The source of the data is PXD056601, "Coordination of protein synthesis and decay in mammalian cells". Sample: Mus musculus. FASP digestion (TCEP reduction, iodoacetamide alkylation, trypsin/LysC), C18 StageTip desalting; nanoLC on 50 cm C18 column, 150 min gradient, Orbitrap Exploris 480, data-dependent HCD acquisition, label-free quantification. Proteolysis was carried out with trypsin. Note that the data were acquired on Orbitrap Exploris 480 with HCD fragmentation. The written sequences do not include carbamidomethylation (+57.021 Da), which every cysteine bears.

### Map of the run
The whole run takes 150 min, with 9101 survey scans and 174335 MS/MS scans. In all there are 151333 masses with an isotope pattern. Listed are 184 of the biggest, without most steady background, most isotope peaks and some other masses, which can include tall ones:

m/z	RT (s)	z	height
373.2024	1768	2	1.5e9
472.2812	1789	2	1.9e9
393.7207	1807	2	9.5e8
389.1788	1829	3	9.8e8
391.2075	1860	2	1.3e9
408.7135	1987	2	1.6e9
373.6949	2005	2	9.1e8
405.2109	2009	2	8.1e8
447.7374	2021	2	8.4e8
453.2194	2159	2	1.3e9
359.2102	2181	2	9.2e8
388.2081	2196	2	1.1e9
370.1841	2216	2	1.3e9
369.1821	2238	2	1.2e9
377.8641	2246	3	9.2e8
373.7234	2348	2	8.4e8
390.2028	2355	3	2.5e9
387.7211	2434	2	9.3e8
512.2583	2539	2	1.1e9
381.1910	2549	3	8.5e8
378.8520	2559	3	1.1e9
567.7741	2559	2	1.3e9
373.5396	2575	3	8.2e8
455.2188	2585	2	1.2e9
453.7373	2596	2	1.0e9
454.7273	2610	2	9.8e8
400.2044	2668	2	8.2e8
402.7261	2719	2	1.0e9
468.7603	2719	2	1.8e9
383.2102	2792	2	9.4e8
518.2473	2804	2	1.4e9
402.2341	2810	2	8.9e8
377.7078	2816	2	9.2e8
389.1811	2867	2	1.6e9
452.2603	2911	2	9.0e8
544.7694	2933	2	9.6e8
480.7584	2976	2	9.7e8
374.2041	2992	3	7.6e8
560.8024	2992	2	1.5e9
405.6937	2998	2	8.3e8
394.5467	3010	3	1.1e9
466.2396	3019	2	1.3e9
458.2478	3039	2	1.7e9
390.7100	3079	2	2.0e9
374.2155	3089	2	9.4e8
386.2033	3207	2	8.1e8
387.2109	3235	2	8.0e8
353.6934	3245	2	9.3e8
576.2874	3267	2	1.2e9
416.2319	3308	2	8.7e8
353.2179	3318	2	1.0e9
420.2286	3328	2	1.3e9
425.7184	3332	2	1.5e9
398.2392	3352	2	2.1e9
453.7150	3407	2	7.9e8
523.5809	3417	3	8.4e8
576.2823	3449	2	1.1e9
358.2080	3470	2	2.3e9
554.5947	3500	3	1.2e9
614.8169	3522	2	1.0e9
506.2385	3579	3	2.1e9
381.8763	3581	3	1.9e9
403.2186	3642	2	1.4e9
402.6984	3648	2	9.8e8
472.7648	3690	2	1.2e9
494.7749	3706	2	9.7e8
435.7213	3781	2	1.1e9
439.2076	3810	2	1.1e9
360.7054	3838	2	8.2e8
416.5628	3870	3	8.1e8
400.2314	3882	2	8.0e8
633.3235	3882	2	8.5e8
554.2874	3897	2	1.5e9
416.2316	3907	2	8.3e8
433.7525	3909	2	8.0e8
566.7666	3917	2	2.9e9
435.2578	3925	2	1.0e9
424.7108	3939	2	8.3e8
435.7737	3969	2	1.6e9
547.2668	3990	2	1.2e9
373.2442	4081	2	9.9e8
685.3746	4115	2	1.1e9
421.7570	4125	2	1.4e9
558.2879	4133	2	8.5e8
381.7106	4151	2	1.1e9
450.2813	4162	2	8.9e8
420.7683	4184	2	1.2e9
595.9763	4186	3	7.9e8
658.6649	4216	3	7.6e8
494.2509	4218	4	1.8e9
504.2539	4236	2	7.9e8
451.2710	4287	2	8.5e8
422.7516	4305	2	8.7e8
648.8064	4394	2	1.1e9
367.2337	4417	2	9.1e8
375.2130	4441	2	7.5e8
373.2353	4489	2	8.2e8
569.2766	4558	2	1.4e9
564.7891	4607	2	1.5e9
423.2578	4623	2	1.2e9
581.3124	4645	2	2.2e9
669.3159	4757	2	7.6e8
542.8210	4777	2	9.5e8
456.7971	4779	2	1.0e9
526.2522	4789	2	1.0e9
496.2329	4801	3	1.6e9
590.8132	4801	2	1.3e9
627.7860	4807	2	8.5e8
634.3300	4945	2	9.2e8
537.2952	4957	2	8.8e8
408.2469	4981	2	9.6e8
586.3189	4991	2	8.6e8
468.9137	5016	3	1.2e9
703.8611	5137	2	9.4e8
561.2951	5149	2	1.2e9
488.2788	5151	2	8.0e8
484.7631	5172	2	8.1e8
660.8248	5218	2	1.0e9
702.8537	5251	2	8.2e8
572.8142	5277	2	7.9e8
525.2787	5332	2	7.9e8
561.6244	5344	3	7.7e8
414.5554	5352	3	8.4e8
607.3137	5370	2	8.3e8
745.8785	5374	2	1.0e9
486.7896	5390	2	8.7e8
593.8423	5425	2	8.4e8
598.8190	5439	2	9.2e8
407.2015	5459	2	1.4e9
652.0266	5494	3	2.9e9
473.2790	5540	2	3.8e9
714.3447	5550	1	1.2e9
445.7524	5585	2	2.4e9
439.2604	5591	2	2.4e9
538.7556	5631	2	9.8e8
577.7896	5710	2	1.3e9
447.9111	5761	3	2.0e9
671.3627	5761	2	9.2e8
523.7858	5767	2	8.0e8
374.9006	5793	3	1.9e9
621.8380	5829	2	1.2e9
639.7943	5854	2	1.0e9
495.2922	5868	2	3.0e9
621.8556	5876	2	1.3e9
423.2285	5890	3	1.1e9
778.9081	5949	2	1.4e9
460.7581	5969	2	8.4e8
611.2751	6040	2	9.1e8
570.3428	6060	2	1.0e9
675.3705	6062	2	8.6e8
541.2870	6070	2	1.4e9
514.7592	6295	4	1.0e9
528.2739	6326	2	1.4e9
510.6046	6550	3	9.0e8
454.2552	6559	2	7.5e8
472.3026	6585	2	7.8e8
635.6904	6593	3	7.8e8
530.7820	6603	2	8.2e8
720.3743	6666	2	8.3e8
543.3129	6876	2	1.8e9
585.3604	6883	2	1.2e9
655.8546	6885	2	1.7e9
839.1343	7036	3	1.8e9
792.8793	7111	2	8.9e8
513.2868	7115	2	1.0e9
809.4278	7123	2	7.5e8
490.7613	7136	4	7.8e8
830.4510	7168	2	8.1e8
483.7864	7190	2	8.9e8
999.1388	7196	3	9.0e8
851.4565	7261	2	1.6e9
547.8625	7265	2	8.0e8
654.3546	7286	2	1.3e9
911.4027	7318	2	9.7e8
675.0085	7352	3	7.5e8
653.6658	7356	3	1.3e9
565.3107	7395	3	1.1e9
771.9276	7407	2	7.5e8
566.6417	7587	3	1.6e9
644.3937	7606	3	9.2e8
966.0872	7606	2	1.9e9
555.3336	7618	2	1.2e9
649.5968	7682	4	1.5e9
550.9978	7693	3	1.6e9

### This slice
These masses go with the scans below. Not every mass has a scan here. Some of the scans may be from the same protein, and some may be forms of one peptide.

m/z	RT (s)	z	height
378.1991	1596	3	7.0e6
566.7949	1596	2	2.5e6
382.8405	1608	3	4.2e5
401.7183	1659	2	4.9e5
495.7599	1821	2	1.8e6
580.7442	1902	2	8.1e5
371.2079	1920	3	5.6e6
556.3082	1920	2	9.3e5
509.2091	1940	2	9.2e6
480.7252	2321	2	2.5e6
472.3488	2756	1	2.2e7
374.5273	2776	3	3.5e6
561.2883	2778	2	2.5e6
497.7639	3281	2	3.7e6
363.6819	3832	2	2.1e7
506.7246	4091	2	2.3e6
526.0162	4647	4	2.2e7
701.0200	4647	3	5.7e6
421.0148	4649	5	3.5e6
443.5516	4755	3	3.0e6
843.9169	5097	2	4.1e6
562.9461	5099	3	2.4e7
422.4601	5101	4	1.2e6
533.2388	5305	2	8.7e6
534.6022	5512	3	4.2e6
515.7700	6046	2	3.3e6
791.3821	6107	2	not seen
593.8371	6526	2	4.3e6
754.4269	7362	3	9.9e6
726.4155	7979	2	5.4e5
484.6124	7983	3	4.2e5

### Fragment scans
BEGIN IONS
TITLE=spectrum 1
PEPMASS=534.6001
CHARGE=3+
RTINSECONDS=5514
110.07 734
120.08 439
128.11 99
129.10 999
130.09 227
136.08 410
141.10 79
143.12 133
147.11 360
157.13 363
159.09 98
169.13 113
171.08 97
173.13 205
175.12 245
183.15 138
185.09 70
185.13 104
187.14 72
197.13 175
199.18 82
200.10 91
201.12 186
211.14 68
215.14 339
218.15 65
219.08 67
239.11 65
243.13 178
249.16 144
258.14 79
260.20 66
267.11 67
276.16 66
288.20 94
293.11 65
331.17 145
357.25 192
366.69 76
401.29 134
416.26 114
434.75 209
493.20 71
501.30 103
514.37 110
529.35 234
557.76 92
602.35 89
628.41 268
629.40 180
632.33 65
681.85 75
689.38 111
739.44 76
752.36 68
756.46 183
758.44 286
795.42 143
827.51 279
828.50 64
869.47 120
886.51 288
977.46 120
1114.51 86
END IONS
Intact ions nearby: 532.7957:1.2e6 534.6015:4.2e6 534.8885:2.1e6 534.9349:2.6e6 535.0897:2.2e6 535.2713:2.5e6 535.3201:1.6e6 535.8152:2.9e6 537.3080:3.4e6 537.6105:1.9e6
Proposed sequence: VTSSLHDMVDQLEK
Assignment confidence: very likely
Also possible: none
Identified fragments:
110.07,imm H
129.10,y1-18
130.09,y1-17
147.11,y1
173.13,a2
201.12,b2
258.14,y2-18
276.16,y2
557.76,y9^2
632.33,y5
977.46,y8
Probable co-eluting peptide: DMKPVETHNLHTLHTILSTGSPLK (5+), giving y2 260.20, y3 357.25, y5 501.30, y6 602.35, y7 689.38

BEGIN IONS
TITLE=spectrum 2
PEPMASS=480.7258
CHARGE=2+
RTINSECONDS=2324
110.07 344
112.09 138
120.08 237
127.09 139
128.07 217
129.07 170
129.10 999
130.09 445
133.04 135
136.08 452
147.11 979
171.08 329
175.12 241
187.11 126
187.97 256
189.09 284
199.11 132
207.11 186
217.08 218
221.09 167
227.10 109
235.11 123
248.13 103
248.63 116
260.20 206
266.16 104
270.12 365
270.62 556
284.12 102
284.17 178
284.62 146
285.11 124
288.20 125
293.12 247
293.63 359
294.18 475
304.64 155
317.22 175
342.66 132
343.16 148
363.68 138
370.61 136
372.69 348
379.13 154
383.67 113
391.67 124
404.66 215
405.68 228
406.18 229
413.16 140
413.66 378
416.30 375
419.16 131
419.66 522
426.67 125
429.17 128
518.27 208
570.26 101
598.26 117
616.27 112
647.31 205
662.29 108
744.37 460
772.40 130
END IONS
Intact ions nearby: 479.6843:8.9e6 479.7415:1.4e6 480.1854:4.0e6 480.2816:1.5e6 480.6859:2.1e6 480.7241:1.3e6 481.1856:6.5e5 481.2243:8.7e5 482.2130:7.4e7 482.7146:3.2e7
Proposed sequence: TDPESFHK
Assignment confidence: near certain
Also possible: none
Identified fragments:
110.07,imm H
120.08,imm F
129.10,y1-18
130.09,y1-17
147.11,y1
189.09,a2
217.08,b2
266.16,y2-18
284.17,y2
363.68,y6-18^2
372.69,y6^2
518.27,y4
598.26,internal PESFH
647.31,y5
744.37,y6

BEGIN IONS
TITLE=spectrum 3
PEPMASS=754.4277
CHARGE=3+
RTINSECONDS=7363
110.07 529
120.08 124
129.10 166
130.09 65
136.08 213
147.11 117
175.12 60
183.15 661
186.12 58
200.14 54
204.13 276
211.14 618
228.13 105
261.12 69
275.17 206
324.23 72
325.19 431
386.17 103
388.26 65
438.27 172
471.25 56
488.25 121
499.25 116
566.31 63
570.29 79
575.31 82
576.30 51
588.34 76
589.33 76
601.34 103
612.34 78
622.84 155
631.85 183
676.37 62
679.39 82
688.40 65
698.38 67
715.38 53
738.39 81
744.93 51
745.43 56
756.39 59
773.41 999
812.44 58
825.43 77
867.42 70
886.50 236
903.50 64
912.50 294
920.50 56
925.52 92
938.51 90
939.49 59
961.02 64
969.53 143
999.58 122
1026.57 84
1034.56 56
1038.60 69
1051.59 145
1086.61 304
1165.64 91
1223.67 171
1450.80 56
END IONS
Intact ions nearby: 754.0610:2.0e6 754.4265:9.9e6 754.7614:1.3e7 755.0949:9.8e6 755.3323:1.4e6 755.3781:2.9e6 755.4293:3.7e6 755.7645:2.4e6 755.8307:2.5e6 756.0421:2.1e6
Proposed sequence: IPLNPYLNLHSLLPSSNLAGK
Assignment confidence: near certain
Also possible: none
Identified fragments:
110.07,imm H
129.10,y1-18
130.09,y1-17
136.08,imm Y
147.11,y1
183.15,a2
186.12,y2-18
200.14,internal LN-28
204.13,y2
211.14,b2
228.13,internal LN
261.12,internal PY
275.17,y3
324.23,b3
325.19,internal PLN
386.17,internal PSSN
388.26,y4
438.27,b4
488.25,internal LNPY
499.25,internal PSSNL
570.29,internal PSSNLA
588.34,b10^2
589.33,y6
601.34,internal PYLNL
612.34,y12^2
622.84,b11-18^2
631.85,b11^2
676.37,y7
679.39,b12-18^2
688.40,b12^2
698.38,b6
738.39,internal PYLNLH
744.93,b13^2
745.43,b13^2 isotope
756.39,y8-17
773.41,y8
886.50,y9
903.50,y17-18^2
912.50,y17^2
925.52,b8
961.02,y18-17^2
969.53,y18^2
999.58,y10
1038.60,b9
1086.61,y11
1223.67,y12
1450.80,y14

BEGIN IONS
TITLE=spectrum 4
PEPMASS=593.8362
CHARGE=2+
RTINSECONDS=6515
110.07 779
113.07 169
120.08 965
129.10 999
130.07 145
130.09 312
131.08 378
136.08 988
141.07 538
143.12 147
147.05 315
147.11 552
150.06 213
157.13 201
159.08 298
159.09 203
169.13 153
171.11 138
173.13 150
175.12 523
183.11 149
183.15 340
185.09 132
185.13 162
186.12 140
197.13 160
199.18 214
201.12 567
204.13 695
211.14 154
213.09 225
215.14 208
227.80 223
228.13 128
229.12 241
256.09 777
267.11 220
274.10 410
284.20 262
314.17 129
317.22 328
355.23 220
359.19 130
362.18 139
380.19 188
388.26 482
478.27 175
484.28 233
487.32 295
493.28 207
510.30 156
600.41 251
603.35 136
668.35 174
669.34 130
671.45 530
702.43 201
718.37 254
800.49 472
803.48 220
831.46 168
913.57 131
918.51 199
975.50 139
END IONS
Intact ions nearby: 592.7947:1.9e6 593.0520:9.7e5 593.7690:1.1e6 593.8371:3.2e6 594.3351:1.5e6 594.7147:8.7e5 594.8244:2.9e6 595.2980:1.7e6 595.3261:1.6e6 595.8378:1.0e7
Proposed sequence: GTDLEALVAIGK
Assignment confidence: near certain
Also possible: none
Identified fragments:
129.10,y1-18
130.09,y1-17
131.08,a2
141.07,b2-18
147.11,y1
159.08,b2
186.12,y2-18
204.13,y2
256.09,b3-18
274.10,b3
284.20,internal ALV
314.17,internal LEA
317.22,y3
355.23,internal ALVA
388.26,y4
487.32,y5
671.45,y7
800.49,y8
913.57,y9

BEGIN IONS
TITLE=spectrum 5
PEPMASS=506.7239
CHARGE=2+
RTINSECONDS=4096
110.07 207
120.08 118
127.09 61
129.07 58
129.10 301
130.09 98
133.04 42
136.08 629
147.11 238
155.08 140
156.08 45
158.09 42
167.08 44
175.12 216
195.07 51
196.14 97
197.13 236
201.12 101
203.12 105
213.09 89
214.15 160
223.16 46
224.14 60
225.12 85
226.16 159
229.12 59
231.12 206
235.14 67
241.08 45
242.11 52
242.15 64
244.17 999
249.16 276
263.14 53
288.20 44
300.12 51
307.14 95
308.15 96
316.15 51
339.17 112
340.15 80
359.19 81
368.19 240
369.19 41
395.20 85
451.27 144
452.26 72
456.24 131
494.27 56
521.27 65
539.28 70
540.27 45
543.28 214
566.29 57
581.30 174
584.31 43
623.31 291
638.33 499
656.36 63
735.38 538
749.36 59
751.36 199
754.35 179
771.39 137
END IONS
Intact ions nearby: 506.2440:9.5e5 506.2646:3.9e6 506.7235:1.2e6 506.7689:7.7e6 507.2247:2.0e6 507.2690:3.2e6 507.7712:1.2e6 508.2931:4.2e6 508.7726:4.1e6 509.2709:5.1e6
Proposed sequence: EEMGDYIR
Assignment confidence: near certain
Also possible: none
Identified fragments:
136.08,imm Y
158.09,y1-17
175.12,y1
241.08,b2-18
288.20,y2
451.27,y3
566.29,y4
623.31,y5
754.35,y6
Probable co-eluting peptide: QLDLSPDPK (2+), giving y1 147.11, b2 242.15, y2 244.17, y4 456.24, y5 543.28, y6 656.36, y7 771.39

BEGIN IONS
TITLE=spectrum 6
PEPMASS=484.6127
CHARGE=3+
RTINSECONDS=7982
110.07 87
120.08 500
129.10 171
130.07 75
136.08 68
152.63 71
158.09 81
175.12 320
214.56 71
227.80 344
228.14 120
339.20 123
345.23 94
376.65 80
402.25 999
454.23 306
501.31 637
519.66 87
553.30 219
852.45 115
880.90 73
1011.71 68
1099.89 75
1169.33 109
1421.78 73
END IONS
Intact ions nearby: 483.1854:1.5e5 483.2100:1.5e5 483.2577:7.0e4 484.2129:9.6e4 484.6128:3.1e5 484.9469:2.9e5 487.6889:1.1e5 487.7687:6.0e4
Proposed sequence: DPLQVLEGVVGAVR
Assignment confidence: near certain
Also possible: none
Identified fragments:
158.09,y1-17
175.12,y1
228.14,internal QV
339.20,internal PLQ
345.23,y3
402.25,y4
454.23,b4
501.31,y5
553.30,b5
852.45,b8

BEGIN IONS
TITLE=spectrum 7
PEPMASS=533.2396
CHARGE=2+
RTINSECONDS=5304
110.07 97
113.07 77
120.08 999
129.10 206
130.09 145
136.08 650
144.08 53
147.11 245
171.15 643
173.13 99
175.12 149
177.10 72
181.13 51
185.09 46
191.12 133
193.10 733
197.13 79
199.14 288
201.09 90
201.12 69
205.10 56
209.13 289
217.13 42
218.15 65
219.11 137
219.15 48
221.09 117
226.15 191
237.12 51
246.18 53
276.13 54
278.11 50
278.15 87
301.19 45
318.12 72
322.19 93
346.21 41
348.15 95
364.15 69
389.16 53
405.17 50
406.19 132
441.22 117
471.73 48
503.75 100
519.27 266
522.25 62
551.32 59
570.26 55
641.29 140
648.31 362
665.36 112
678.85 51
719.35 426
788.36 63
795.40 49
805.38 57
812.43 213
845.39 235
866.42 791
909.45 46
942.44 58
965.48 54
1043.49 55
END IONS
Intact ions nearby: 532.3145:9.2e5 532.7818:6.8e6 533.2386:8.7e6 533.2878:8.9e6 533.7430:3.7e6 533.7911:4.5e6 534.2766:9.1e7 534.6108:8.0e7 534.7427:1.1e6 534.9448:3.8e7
Proposed sequence: GYGFAEYMK
Assignment confidence: near certain
Also possible: none
Identified fragments:
120.08,imm F
129.10,y1-18
130.09,y1-17
136.08,imm Y
147.11,y1
193.10,a2
221.09,b2
276.13,internal GFA
278.11,b3
278.15,y2
348.15,internal FAE
364.15,internal AEY
441.22,y3
570.26,y4
641.29,y5
788.36,y6
845.39,y7
Probable co-eluting peptide: VVFAELACR (2+), giving y1 175.12, b2 199.14, b3 346.21, y3 406.19, y4 519.27, y5 648.31, y6 719.35, y7 866.42, y8 965.48

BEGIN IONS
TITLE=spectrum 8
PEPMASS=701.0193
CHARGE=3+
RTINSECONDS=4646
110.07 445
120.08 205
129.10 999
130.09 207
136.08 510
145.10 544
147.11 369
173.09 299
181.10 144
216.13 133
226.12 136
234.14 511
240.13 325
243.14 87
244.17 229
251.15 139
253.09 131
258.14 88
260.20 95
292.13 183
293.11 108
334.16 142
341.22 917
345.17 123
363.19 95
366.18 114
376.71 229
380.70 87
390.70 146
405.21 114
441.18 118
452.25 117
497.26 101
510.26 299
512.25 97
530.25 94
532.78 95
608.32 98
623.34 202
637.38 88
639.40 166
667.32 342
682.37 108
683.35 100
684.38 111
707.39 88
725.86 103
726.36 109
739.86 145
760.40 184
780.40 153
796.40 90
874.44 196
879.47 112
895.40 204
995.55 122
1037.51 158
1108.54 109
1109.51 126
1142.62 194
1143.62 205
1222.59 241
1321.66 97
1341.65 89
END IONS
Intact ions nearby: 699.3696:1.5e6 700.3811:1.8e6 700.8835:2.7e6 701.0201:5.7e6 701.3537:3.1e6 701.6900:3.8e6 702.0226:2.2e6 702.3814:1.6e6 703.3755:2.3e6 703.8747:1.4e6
Proposed sequence: TANKDHLVNAYNHLFESK
Assignment confidence: near certain
Also possible: none
Identified fragments:
110.07,imm H
120.08,imm F
129.10,y1-18
130.09,y1-17
136.08,imm Y
145.10,a2
147.11,y1
173.09,b2
216.13,y2-18
234.14,y2
243.14,internal NK
251.15,internal HL
253.09,internal DH
334.16,b6^2
345.17,y3-18
363.19,y3
366.18,internal DHL
380.70,y6^2
390.70,b7^2
497.26,b9^2
510.26,y4
512.25,b5-18
530.25,b5
532.78,b10^2
623.34,y5
667.32,b6
739.86,b13^2
760.40,y6
780.40,b7
796.40,b14^2
874.44,y7
879.47,b8
1037.51,y8
1108.54,y9
1222.59,y10
1321.66,y11
1341.65,b12
Probable co-eluting peptide: EKFENLGIQPPK (2+), giving y2 244.17, b2 258.14, y3 341.22, b3 405.21, y9 995.55, y10 1142.62

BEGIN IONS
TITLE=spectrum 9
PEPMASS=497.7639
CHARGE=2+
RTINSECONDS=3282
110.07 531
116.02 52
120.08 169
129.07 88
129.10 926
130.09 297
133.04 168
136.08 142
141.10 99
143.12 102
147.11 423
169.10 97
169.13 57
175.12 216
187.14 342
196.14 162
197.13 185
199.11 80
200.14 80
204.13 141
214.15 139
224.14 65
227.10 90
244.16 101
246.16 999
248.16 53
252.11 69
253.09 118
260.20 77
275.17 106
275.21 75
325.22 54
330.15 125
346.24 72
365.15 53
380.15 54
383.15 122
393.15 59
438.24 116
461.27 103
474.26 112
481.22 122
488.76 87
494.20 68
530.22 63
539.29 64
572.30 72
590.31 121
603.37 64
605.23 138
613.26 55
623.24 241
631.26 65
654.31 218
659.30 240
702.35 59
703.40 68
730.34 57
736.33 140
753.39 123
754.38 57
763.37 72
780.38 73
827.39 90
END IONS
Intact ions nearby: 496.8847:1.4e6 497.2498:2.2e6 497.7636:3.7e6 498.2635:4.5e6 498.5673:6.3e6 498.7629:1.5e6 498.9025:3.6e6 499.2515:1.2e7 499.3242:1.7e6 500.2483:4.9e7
Proposed sequence: QIVSEYAGK
Assignment confidence: near certain
Also possible: none
Identified fragments:
129.10,y1-18
130.09,y1-17
136.08,imm Y
147.11,y1
204.13,y2
214.15,a2
224.14,b2-18
275.17,y3
380.15,internal SEY
438.24,y4
488.76,prec-18^2
539.29,b5-18
654.31,y6
702.35,b6-18
Probable co-eluting peptide: MNHFTCLEDAKK (3+), giving y2 275.21, y3 346.24, b3 383.15, y4 461.27, b4 530.22, y5 590.31, b5 631.26, y6 703.40

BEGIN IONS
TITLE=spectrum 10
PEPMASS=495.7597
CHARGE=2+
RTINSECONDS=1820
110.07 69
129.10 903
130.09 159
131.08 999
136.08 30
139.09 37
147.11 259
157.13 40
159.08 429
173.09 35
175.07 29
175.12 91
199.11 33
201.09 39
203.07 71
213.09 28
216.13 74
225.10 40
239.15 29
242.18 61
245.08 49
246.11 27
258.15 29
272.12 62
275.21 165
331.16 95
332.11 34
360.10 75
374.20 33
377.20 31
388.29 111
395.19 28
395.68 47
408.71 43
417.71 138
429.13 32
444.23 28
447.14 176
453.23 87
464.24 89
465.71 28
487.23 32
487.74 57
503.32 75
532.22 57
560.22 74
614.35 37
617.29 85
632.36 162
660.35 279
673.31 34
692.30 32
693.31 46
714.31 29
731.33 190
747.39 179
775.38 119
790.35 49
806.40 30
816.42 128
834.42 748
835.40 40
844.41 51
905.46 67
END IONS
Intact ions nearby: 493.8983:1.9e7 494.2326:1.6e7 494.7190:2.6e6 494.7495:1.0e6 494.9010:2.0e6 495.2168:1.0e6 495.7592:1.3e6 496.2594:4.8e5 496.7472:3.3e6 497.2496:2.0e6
Proposed sequence: SKDPVSTEK
Assignment confidence: very likely
Also possible: none
Identified fragments:
129.10,y1-18
130.09,y1-17
147.11,y1
199.11,b2-17
216.13,b2
258.15,y2-18
331.16,b3
377.20,y3
464.24,y4
660.35,y6
775.38,y7
844.41,b8
Probable co-eluting peptide: SASDEDLKK (2+), giving b2 159.08, b3 246.11, y2 275.21, y3 388.29, y4 503.32, y5 632.36, y6 747.39, y7 834.42, y8 905.46

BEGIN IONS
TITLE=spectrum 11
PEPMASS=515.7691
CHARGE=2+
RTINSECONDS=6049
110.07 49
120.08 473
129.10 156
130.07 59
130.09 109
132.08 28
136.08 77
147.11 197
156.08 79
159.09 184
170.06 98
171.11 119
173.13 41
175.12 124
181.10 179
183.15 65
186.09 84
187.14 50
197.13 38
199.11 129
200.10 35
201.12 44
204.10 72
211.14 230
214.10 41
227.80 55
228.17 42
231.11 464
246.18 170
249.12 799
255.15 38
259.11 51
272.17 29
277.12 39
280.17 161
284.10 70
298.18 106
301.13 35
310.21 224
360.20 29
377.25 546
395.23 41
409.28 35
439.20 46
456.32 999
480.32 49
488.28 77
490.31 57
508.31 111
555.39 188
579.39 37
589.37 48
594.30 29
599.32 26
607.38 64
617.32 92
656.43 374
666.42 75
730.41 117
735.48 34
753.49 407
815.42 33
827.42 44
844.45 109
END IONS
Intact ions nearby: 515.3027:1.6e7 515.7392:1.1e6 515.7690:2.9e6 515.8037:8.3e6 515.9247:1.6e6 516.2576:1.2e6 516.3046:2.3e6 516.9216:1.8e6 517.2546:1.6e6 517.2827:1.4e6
Proposed sequence: WNIEELAR
Assignment confidence: very likely
Also possible: none
Identified fragments:
159.09,imm W
175.12,y1
284.10,b2-17
301.13,b2
488.28,y4
599.32,y5-18
617.32,y5
730.41,y6
827.42,y7-17
844.45,y7
Probable co-eluting peptide: EFPTVPLVK (2+), giving y1 147.11, y2 246.18, b2 277.12, y4 456.32, y5 555.39, y6 656.43, y7 753.49

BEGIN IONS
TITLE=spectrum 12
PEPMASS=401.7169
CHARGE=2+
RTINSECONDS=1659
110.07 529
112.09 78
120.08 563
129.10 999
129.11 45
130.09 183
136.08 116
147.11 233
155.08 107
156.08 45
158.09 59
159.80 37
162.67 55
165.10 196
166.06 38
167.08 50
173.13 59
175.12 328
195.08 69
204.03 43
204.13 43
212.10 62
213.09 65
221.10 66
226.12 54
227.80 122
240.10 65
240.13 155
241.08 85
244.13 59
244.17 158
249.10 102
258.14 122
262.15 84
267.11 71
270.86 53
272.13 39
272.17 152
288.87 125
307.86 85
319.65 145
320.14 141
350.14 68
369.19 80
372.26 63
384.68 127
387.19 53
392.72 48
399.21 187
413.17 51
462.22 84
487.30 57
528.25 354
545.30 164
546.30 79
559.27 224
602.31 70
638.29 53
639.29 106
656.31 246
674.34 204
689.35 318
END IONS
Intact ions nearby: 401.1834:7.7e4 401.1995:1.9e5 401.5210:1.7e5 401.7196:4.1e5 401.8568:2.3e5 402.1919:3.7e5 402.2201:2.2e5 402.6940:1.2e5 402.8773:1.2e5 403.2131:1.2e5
Proposed sequence: LSDDKPK
Assignment confidence: near certain
Also possible: none
Identified fragments:
129.10,y1-18
130.09,y1-17
147.11,y1
173.13,a2
244.17,y2
372.26,y3
392.72,prec-18^2
413.17,b4-18
559.27,b5
602.31,y5
639.29,b6-17
656.31,b6
689.35,y6

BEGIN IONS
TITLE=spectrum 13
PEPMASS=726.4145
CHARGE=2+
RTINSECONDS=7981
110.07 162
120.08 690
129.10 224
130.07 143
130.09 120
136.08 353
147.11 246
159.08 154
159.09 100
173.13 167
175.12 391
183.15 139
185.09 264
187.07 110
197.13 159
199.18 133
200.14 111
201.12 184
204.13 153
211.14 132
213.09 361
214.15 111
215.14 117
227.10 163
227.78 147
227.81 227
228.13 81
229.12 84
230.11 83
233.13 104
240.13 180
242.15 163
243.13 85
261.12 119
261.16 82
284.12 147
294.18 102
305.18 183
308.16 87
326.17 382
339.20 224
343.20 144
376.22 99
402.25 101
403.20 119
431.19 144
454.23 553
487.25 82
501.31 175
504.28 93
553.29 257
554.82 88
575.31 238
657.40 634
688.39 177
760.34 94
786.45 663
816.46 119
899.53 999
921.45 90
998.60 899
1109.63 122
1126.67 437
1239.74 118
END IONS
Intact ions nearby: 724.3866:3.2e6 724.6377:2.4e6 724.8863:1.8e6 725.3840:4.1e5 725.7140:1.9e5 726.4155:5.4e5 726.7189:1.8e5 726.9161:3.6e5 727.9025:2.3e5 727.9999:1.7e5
Same neutral mass as scan 6, at another charge and at about the same time. The peaks in common include scan 6's b4, b5, y1, y4 and y5.
Proposed sequence: DPLQVLEGVVGAVR
Assignment confidence: near certain
Also possible: none
Identified fragments:
159.08,internal EG-28
175.12,y1
183.15,internal PL-28
185.09,a2
187.07,internal EG
200.14,internal QV-28
211.14,internal PL
213.09,b2
214.15,internal LQ-28
215.14,internal LE-28
228.13,internal QV
242.15,internal LQ
243.13,internal LE
308.16,b3-18
326.17,b3
339.20,internal PLQ
402.25,y4
454.23,b4
501.31,y5
553.29,b5
657.40,y7
786.45,y8
899.53,y9
998.60,y10
1109.63,y11-17
1126.67,y11
1239.74,y12

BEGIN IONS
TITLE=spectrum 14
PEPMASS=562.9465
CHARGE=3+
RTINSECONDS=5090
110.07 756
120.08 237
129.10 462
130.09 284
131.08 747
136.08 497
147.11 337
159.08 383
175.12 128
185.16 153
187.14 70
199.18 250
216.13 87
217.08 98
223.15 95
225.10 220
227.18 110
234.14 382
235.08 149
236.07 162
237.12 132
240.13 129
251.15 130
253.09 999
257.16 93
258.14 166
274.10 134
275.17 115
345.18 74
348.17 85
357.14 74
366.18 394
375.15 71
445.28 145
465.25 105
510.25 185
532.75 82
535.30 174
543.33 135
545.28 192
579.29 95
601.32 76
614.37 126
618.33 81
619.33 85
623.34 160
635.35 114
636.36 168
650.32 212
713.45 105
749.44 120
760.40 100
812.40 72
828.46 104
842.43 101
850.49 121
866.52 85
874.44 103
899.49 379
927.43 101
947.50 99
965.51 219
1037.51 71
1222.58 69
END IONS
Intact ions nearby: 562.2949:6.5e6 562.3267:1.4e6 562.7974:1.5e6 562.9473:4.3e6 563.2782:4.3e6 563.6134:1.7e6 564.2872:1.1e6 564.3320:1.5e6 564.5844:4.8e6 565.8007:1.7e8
Compared with scan 8, this peptide measures about 414.22 Da lighter. The peaks in common include that scan's y1, y2, y4, y5, y6, y7 and y10. Moved by the same mass, divided by the ion's charge: that scan's b6 to 253.09 (b2 here), b7 to 366.18 (b3 here), b8 to 465.25 (b4 here), b12 to 927.43 (b8 here), b13^2 to 532.75 (b9^2 here).
Proposed sequence: DHLVNAYNHLFESK
Assignment confidence: near certain
Also possible: none
Identified fragments:
110.07,imm H
120.08,imm F
129.10,y1-18
130.09,y1-17
136.08,imm Y
147.11,y1
216.13,y2-18
217.08,internal ES
223.15,internal HL-28
225.10,a2
234.14,y2
235.08,b2-18
251.15,internal HL
253.09,b2
345.18,y3-18
348.17,b3-18
366.18,b3
465.25,b4
510.25,y4
532.75,b9^2
579.29,b5
623.34,y5
650.32,b6
760.40,y6
874.44,y7
927.43,b8
1222.58,y10

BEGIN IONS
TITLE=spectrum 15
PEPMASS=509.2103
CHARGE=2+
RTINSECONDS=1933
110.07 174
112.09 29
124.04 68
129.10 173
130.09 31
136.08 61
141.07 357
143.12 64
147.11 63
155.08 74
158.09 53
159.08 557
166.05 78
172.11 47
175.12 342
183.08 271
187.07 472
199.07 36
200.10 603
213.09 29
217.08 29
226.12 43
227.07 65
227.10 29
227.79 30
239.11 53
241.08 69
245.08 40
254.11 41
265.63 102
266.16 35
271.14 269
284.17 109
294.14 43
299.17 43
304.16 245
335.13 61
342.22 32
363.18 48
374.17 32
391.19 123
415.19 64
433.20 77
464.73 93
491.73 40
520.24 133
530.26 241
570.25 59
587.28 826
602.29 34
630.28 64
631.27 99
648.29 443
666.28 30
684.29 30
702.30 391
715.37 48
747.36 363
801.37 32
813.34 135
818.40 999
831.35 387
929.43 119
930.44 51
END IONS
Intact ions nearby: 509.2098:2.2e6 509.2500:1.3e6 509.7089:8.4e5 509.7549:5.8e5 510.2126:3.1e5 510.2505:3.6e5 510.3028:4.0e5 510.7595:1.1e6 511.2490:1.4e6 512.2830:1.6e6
Proposed sequence: GEEDGPEER
Assignment confidence: near certain
Also possible: none
Identified fragments:
112.09,imm R-17
155.08,internal GP
158.09,y1-17
159.08,a2
175.12,y1
187.07,b2
217.08,internal ED-28
227.07,internal ED-18
227.10,internal PE
245.08,internal ED
265.63,y4^2
294.14,y5^2
304.16,y2
415.19,y3-18
433.20,y3
530.26,y4
570.25,y5-17
587.28,y5
684.29,y6-18
702.30,y6
813.34,y7-18
831.35,y7
Probable co-eluting peptide: AQAVQESER (2+), giving b2 200.10, b3 271.14, y3 391.19, y4 520.24, y5 648.29, y6 747.36, y7 818.40

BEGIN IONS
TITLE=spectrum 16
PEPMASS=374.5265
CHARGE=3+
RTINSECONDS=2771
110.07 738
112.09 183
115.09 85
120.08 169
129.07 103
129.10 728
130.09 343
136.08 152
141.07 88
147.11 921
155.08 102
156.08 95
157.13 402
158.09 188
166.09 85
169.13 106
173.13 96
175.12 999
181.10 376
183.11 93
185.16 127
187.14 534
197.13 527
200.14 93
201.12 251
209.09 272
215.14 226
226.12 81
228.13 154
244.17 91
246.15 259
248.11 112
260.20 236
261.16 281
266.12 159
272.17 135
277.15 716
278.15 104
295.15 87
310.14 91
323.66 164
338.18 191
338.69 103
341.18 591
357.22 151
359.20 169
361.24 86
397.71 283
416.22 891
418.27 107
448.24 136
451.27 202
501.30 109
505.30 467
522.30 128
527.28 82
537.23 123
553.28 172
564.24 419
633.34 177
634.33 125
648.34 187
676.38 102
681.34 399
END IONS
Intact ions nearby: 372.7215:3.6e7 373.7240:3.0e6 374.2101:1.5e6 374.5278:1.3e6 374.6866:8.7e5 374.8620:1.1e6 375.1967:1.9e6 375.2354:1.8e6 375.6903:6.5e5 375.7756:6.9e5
Proposed sequence: EPTLGAHGPSR
Assignment confidence: near certain
Also possible: none
Identified fragments:
110.07,imm H
112.09,imm R-17
158.09,y1-17
175.12,y1
209.09,b2-18
266.12,internal GAH
277.15,y5^2
310.14,b3-18
341.18,y7^2
359.20,y3
397.71,y8^2
416.22,y4
448.24,y9^2
553.28,y5
681.34,y7

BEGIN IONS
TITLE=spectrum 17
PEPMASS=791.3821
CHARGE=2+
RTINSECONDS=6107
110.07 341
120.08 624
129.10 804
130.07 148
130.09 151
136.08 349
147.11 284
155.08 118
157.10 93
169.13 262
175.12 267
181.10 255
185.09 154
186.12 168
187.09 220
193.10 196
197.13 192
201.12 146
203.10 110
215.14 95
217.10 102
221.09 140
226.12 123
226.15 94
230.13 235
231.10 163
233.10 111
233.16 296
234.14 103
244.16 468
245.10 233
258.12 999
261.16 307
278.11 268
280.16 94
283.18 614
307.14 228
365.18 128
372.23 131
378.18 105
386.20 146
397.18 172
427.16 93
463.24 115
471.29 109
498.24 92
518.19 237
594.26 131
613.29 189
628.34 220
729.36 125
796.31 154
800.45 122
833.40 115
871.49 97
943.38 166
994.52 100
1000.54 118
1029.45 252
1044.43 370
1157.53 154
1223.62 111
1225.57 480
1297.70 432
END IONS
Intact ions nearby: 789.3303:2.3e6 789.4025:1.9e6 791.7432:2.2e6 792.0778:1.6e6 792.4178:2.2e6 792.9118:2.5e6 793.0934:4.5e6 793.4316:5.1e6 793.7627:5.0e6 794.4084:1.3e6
Proposed sequence: AWVPVNNCYLMSK
Assignment confidence: near certain
Also possible: none
Identified fragments:
129.10,y1-18
130.09,y1-17
136.08,imm Y
147.11,y1
230.13,a2
234.14,y2
258.12,b2
365.18,y3
613.29,y10^2
1029.45,y8
1225.57,y10
Probable co-eluting peptide: GYGFITFSDSECAK (2+), giving b2 221.09, b3 278.11, y3 378.18, y5 594.26, y7 796.31, y8 943.38, y9 1044.43

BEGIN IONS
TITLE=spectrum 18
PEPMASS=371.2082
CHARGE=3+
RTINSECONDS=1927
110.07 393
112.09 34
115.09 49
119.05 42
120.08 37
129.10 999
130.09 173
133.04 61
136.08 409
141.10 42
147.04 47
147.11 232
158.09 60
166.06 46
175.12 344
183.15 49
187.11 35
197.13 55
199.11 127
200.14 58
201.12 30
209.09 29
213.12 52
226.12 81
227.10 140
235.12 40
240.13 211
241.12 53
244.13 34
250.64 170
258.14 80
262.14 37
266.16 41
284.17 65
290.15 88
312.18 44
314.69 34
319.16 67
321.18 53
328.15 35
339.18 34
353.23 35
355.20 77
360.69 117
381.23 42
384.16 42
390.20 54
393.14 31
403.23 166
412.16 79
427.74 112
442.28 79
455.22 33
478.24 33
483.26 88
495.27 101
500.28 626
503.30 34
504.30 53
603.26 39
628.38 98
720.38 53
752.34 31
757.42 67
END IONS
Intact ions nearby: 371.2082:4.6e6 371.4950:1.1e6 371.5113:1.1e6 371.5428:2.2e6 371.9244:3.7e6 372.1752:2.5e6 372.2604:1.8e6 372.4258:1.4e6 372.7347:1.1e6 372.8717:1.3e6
Proposed sequence: KEPEKPIDR
Assignment confidence: near certain
Also possible: none
Identified fragments:
112.09,imm R-17
158.09,y1-17
175.12,y1
240.13,b2-18
241.12,b2-17
250.64,y4^2
258.14,b2
290.15,y2
314.69,y5^2
355.20,b3
403.23,y3
427.74,y7^2
483.26,y4-17
500.28,y4
628.38,y5
757.42,y6

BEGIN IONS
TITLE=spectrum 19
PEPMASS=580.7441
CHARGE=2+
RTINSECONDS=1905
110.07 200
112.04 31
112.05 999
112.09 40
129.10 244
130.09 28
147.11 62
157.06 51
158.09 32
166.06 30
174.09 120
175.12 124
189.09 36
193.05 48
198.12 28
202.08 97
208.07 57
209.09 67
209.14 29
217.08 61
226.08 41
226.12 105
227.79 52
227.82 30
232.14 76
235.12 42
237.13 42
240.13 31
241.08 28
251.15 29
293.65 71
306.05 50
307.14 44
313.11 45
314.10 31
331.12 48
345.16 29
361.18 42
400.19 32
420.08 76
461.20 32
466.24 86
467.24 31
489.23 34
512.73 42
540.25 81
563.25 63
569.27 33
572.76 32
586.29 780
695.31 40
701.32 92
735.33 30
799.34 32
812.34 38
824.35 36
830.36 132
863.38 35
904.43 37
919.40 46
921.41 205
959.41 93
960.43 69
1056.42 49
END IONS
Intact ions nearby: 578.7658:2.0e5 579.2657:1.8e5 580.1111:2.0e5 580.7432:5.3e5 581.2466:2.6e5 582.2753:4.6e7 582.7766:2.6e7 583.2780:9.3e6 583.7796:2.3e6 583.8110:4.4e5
Proposed sequence: NSEEDPQEGR
Assignment confidence: near certain
Also possible: none
Identified fragments:
112.09,imm R-17
158.09,y1-17
174.09,a2
175.12,y1
202.08,b2
232.14,y2
293.65,y5^2
313.11,b3-18
314.10,b3-17
331.12,b3
361.18,y3
489.23,y4
569.27,y5-17
586.29,y5
701.32,y6
812.34,y7-18
830.36,y7
959.41,y8

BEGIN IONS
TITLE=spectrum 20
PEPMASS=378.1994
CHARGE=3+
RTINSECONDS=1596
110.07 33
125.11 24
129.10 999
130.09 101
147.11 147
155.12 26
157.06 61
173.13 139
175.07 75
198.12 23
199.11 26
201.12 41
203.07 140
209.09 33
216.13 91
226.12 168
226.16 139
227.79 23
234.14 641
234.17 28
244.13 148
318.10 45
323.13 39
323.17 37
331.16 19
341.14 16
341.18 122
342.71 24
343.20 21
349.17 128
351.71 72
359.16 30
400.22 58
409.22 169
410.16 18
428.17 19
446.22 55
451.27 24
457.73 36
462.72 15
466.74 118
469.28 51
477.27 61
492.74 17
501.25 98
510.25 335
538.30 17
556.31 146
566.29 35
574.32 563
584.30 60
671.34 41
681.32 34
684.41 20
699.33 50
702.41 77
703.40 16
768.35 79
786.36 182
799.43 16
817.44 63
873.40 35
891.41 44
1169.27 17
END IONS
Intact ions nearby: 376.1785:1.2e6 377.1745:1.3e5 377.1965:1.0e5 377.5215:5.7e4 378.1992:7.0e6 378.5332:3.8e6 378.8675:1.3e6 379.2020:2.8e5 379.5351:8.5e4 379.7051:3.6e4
Against scan 12, the neutral mass is about 330.16 Da heavier. The peaks in common include that scan's y1. Moved by the same mass: that scan's y2 to 574.32 (y5 here), y3 to 702.41 (y6 here).
Proposed sequence: LSDDKPKDSK
Assignment confidence: near certain
Also possible: none
Identified fragments:
129.10,y1-18
130.09,y1-17
147.11,y1
173.13,a2
175.07,internal SD-28
201.12,b2
203.07,internal SD
216.13,y2-18
226.16,internal KP
234.14,y2
244.13,internal DK
331.16,y3-18
341.18,internal DKP
342.71,y6-18^2
349.17,y3
351.71,y6^2
359.16,internal DDK
400.22,y7-18^2
409.22,y7^2
457.73,y8-18^2
466.74,y8^2
469.28,internal DKPK
477.27,y4
501.25,y9-18^2
510.25,y9^2
556.31,y5-18
574.32,y5
702.41,y6
799.43,y7-18
817.44,y7

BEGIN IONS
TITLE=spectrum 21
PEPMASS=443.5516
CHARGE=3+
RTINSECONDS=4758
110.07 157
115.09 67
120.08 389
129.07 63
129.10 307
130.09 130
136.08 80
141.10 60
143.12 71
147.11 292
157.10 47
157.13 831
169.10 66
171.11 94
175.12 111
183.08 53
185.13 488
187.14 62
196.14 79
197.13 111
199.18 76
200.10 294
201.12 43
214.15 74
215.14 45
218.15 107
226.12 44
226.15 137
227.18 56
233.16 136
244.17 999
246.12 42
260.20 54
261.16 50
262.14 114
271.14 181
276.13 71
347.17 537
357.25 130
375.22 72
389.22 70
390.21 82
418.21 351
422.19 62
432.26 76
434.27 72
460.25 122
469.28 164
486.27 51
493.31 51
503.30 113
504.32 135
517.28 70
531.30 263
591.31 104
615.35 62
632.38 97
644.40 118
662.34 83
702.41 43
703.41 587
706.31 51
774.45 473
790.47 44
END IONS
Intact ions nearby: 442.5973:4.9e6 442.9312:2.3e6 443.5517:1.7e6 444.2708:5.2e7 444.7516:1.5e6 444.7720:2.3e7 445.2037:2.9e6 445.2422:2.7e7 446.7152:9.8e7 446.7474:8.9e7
Proposed sequence: SWVLHECLER
Assignment confidence: very likely
Also possible: none
Identified fragments:
110.07,imm H
175.12,y1
246.12,a2
422.19,y6^2
486.27,b4
706.31,y5
Probable co-eluting peptide: LAAQFIPK (2+), giving y1 147.11, b2 185.13, y2 244.17, y3 357.25, y4 504.32, y5 632.38, y6 703.41, y7 774.45

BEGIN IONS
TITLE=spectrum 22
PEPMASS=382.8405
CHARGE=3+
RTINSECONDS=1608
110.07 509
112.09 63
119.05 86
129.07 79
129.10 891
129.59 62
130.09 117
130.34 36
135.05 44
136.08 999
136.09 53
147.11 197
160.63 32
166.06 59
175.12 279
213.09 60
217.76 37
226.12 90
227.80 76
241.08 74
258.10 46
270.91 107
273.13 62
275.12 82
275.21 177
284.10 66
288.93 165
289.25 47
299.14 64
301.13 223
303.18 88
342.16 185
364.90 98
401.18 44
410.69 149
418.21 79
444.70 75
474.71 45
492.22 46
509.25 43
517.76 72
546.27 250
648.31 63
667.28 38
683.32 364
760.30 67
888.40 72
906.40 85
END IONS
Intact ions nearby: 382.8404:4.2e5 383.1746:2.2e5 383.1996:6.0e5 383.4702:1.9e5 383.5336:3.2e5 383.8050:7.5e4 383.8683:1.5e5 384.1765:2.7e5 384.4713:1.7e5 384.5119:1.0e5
Proposed sequence: YYHHQQDR
Assignment confidence: near certain
Also possible: none
Identified fragments:
110.07,imm H
112.09,imm R-17
136.08,imm Y
175.12,y1
275.12,internal HH
299.14,a2
301.13,b4^2
342.16,y5^2
401.18,y3-17
410.69,y6^2
418.21,y3
492.22,y7^2
546.27,y4
683.32,y5

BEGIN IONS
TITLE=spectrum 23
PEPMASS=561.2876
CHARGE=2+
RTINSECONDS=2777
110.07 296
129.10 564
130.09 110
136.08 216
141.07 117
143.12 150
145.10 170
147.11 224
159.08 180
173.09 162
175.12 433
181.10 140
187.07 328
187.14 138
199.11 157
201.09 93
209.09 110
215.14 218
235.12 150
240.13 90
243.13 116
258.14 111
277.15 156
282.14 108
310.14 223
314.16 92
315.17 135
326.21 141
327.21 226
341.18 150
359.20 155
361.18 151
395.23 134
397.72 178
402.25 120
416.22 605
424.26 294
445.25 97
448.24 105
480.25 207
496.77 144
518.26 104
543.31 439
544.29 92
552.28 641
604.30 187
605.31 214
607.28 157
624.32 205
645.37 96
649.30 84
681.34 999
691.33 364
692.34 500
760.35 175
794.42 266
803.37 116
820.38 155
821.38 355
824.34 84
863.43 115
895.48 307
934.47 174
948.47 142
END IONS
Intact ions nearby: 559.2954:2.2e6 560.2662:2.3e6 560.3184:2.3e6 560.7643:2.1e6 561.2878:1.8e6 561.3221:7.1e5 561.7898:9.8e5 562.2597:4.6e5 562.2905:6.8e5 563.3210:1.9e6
The same neutral mass as scan 16, in a different charge state and at about the same time. The peaks in common include scan 16's y1, y3, y4, y5^2, y7, y7^2, y8^2 and y9^2.
Proposed sequence: EPTLGAHGPSR
Assignment confidence: near certain
Also possible: none
Identified fragments:
110.07,imm H
175.12,y1
199.11,a2
209.09,b2-18
277.15,y5^2
310.14,b3-18
341.18,y7^2
359.20,y3
397.72,y8^2
416.22,y4
448.24,y9^2
480.25,b5-18
496.77,y10^2
552.28,prec-18^2
624.32,y6
681.34,y7
794.42,y8
895.48,y9
Probable co-eluting peptide: GELESSDQVR (2+), giving b2 187.07, y3 402.25, y5 604.30, y6 691.33, y7 820.38

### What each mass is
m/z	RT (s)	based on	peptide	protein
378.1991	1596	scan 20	LSDDKPKDSK	Fkbp3
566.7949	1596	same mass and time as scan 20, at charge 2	LSDDKPKDSK	Fkbp3
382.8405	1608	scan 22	YYHHQQDR	Hnrnpul2
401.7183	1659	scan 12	LSDDKPK	Fkbp3
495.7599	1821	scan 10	SKDPVSTEK	Zmynd8
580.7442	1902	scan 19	NSEEDPQEGR	Nbas
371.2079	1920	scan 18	KEPEKPIDR	Sap18
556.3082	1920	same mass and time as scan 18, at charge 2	KEPEKPIDR	Sap18
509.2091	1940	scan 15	GEEDGPEER	Hnrnpul2
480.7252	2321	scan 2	TDPESFHK	Nbas
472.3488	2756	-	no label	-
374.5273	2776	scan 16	EPTLGAHGPSR	Raver1
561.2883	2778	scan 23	EPTLGAHGPSR	Raver1
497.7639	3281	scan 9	QIVSEYAGK	Ccdc93
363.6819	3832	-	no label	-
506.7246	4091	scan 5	EEMGDYIR	Ccdc93
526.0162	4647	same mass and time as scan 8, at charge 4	TANKDHLVNAYNHLFESK	Fkbp3
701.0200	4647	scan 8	TANKDHLVNAYNHLFESK	Fkbp3
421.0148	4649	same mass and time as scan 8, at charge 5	TANKDHLVNAYNHLFESK	Fkbp3
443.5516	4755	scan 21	SWVLHECLER	Nbas
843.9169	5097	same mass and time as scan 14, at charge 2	DHLVNAYNHLFESK	Fkbp3
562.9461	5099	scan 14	DHLVNAYNHLFESK	Fkbp3
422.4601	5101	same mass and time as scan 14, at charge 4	DHLVNAYNHLFESK	Fkbp3
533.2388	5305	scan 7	GYGFAEYMK	Raver1
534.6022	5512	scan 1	VTSSLHDMVDQLEK	Nbas
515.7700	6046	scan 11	WNIEELAR	Nbas
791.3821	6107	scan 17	AWVPVNNCYLMSK	Zmynd8
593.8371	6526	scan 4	GTDLEALVAIGK	Nbas
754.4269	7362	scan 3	IPLNPYLNLHSLLPSSNLAGK	Raver1
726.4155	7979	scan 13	DPLQVLEGVVGAVR	Nbas
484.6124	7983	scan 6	DPLQVLEGVVGAVR	Nbas

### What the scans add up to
- Scans 1, 2, 4, 6, 11, 13, 19 and 21: 7 peptides of Neuroblastoma amplified sequence (Nbas, E9Q411). These scans cover residues 581-590, 608-619, 1028-1041, 1719-1726, 1921-1930, 2045-2058 and 2310-2317 of its 2356 residues.
- Scans 3, 7, 16 and 23: 3 peptides of Ribonucleoprotein PTB-binding 1 (Raver1, Q9CW46). These scans cover residues 174-182, 510-530 and 612-622 of its 748 residues.
- Scans 5 and 9: 2 peptides of Coiled-coil domain-containing protein 93 (Ccdc93, Q7TQK5). These scans cover residues 132-139 and 288-296 of its 629 residues.
- Scans 8, 12, 14 and 20: 4 peptides of Peptidyl-prolyl cis-trans isomerase FKBP3 (Fkbp3, Q62446). These scans cover residues 53-70 and 90-99 of its 224 residues.
- Scans 10 and 17: 2 peptides of Zinc finger, MYND-type containing 8 (Zmynd8, A2A482). These scans cover residues 7-15 and 289-301 of its 1206 residues.
- Scans 15 and 22: 2 peptides of Heterogeneous nuclear ribonucleoprotein U-like protein 2 (Hnrnpul2, Q00PI9). These scans cover residues 150-158 and 724-731 of its 745 residues.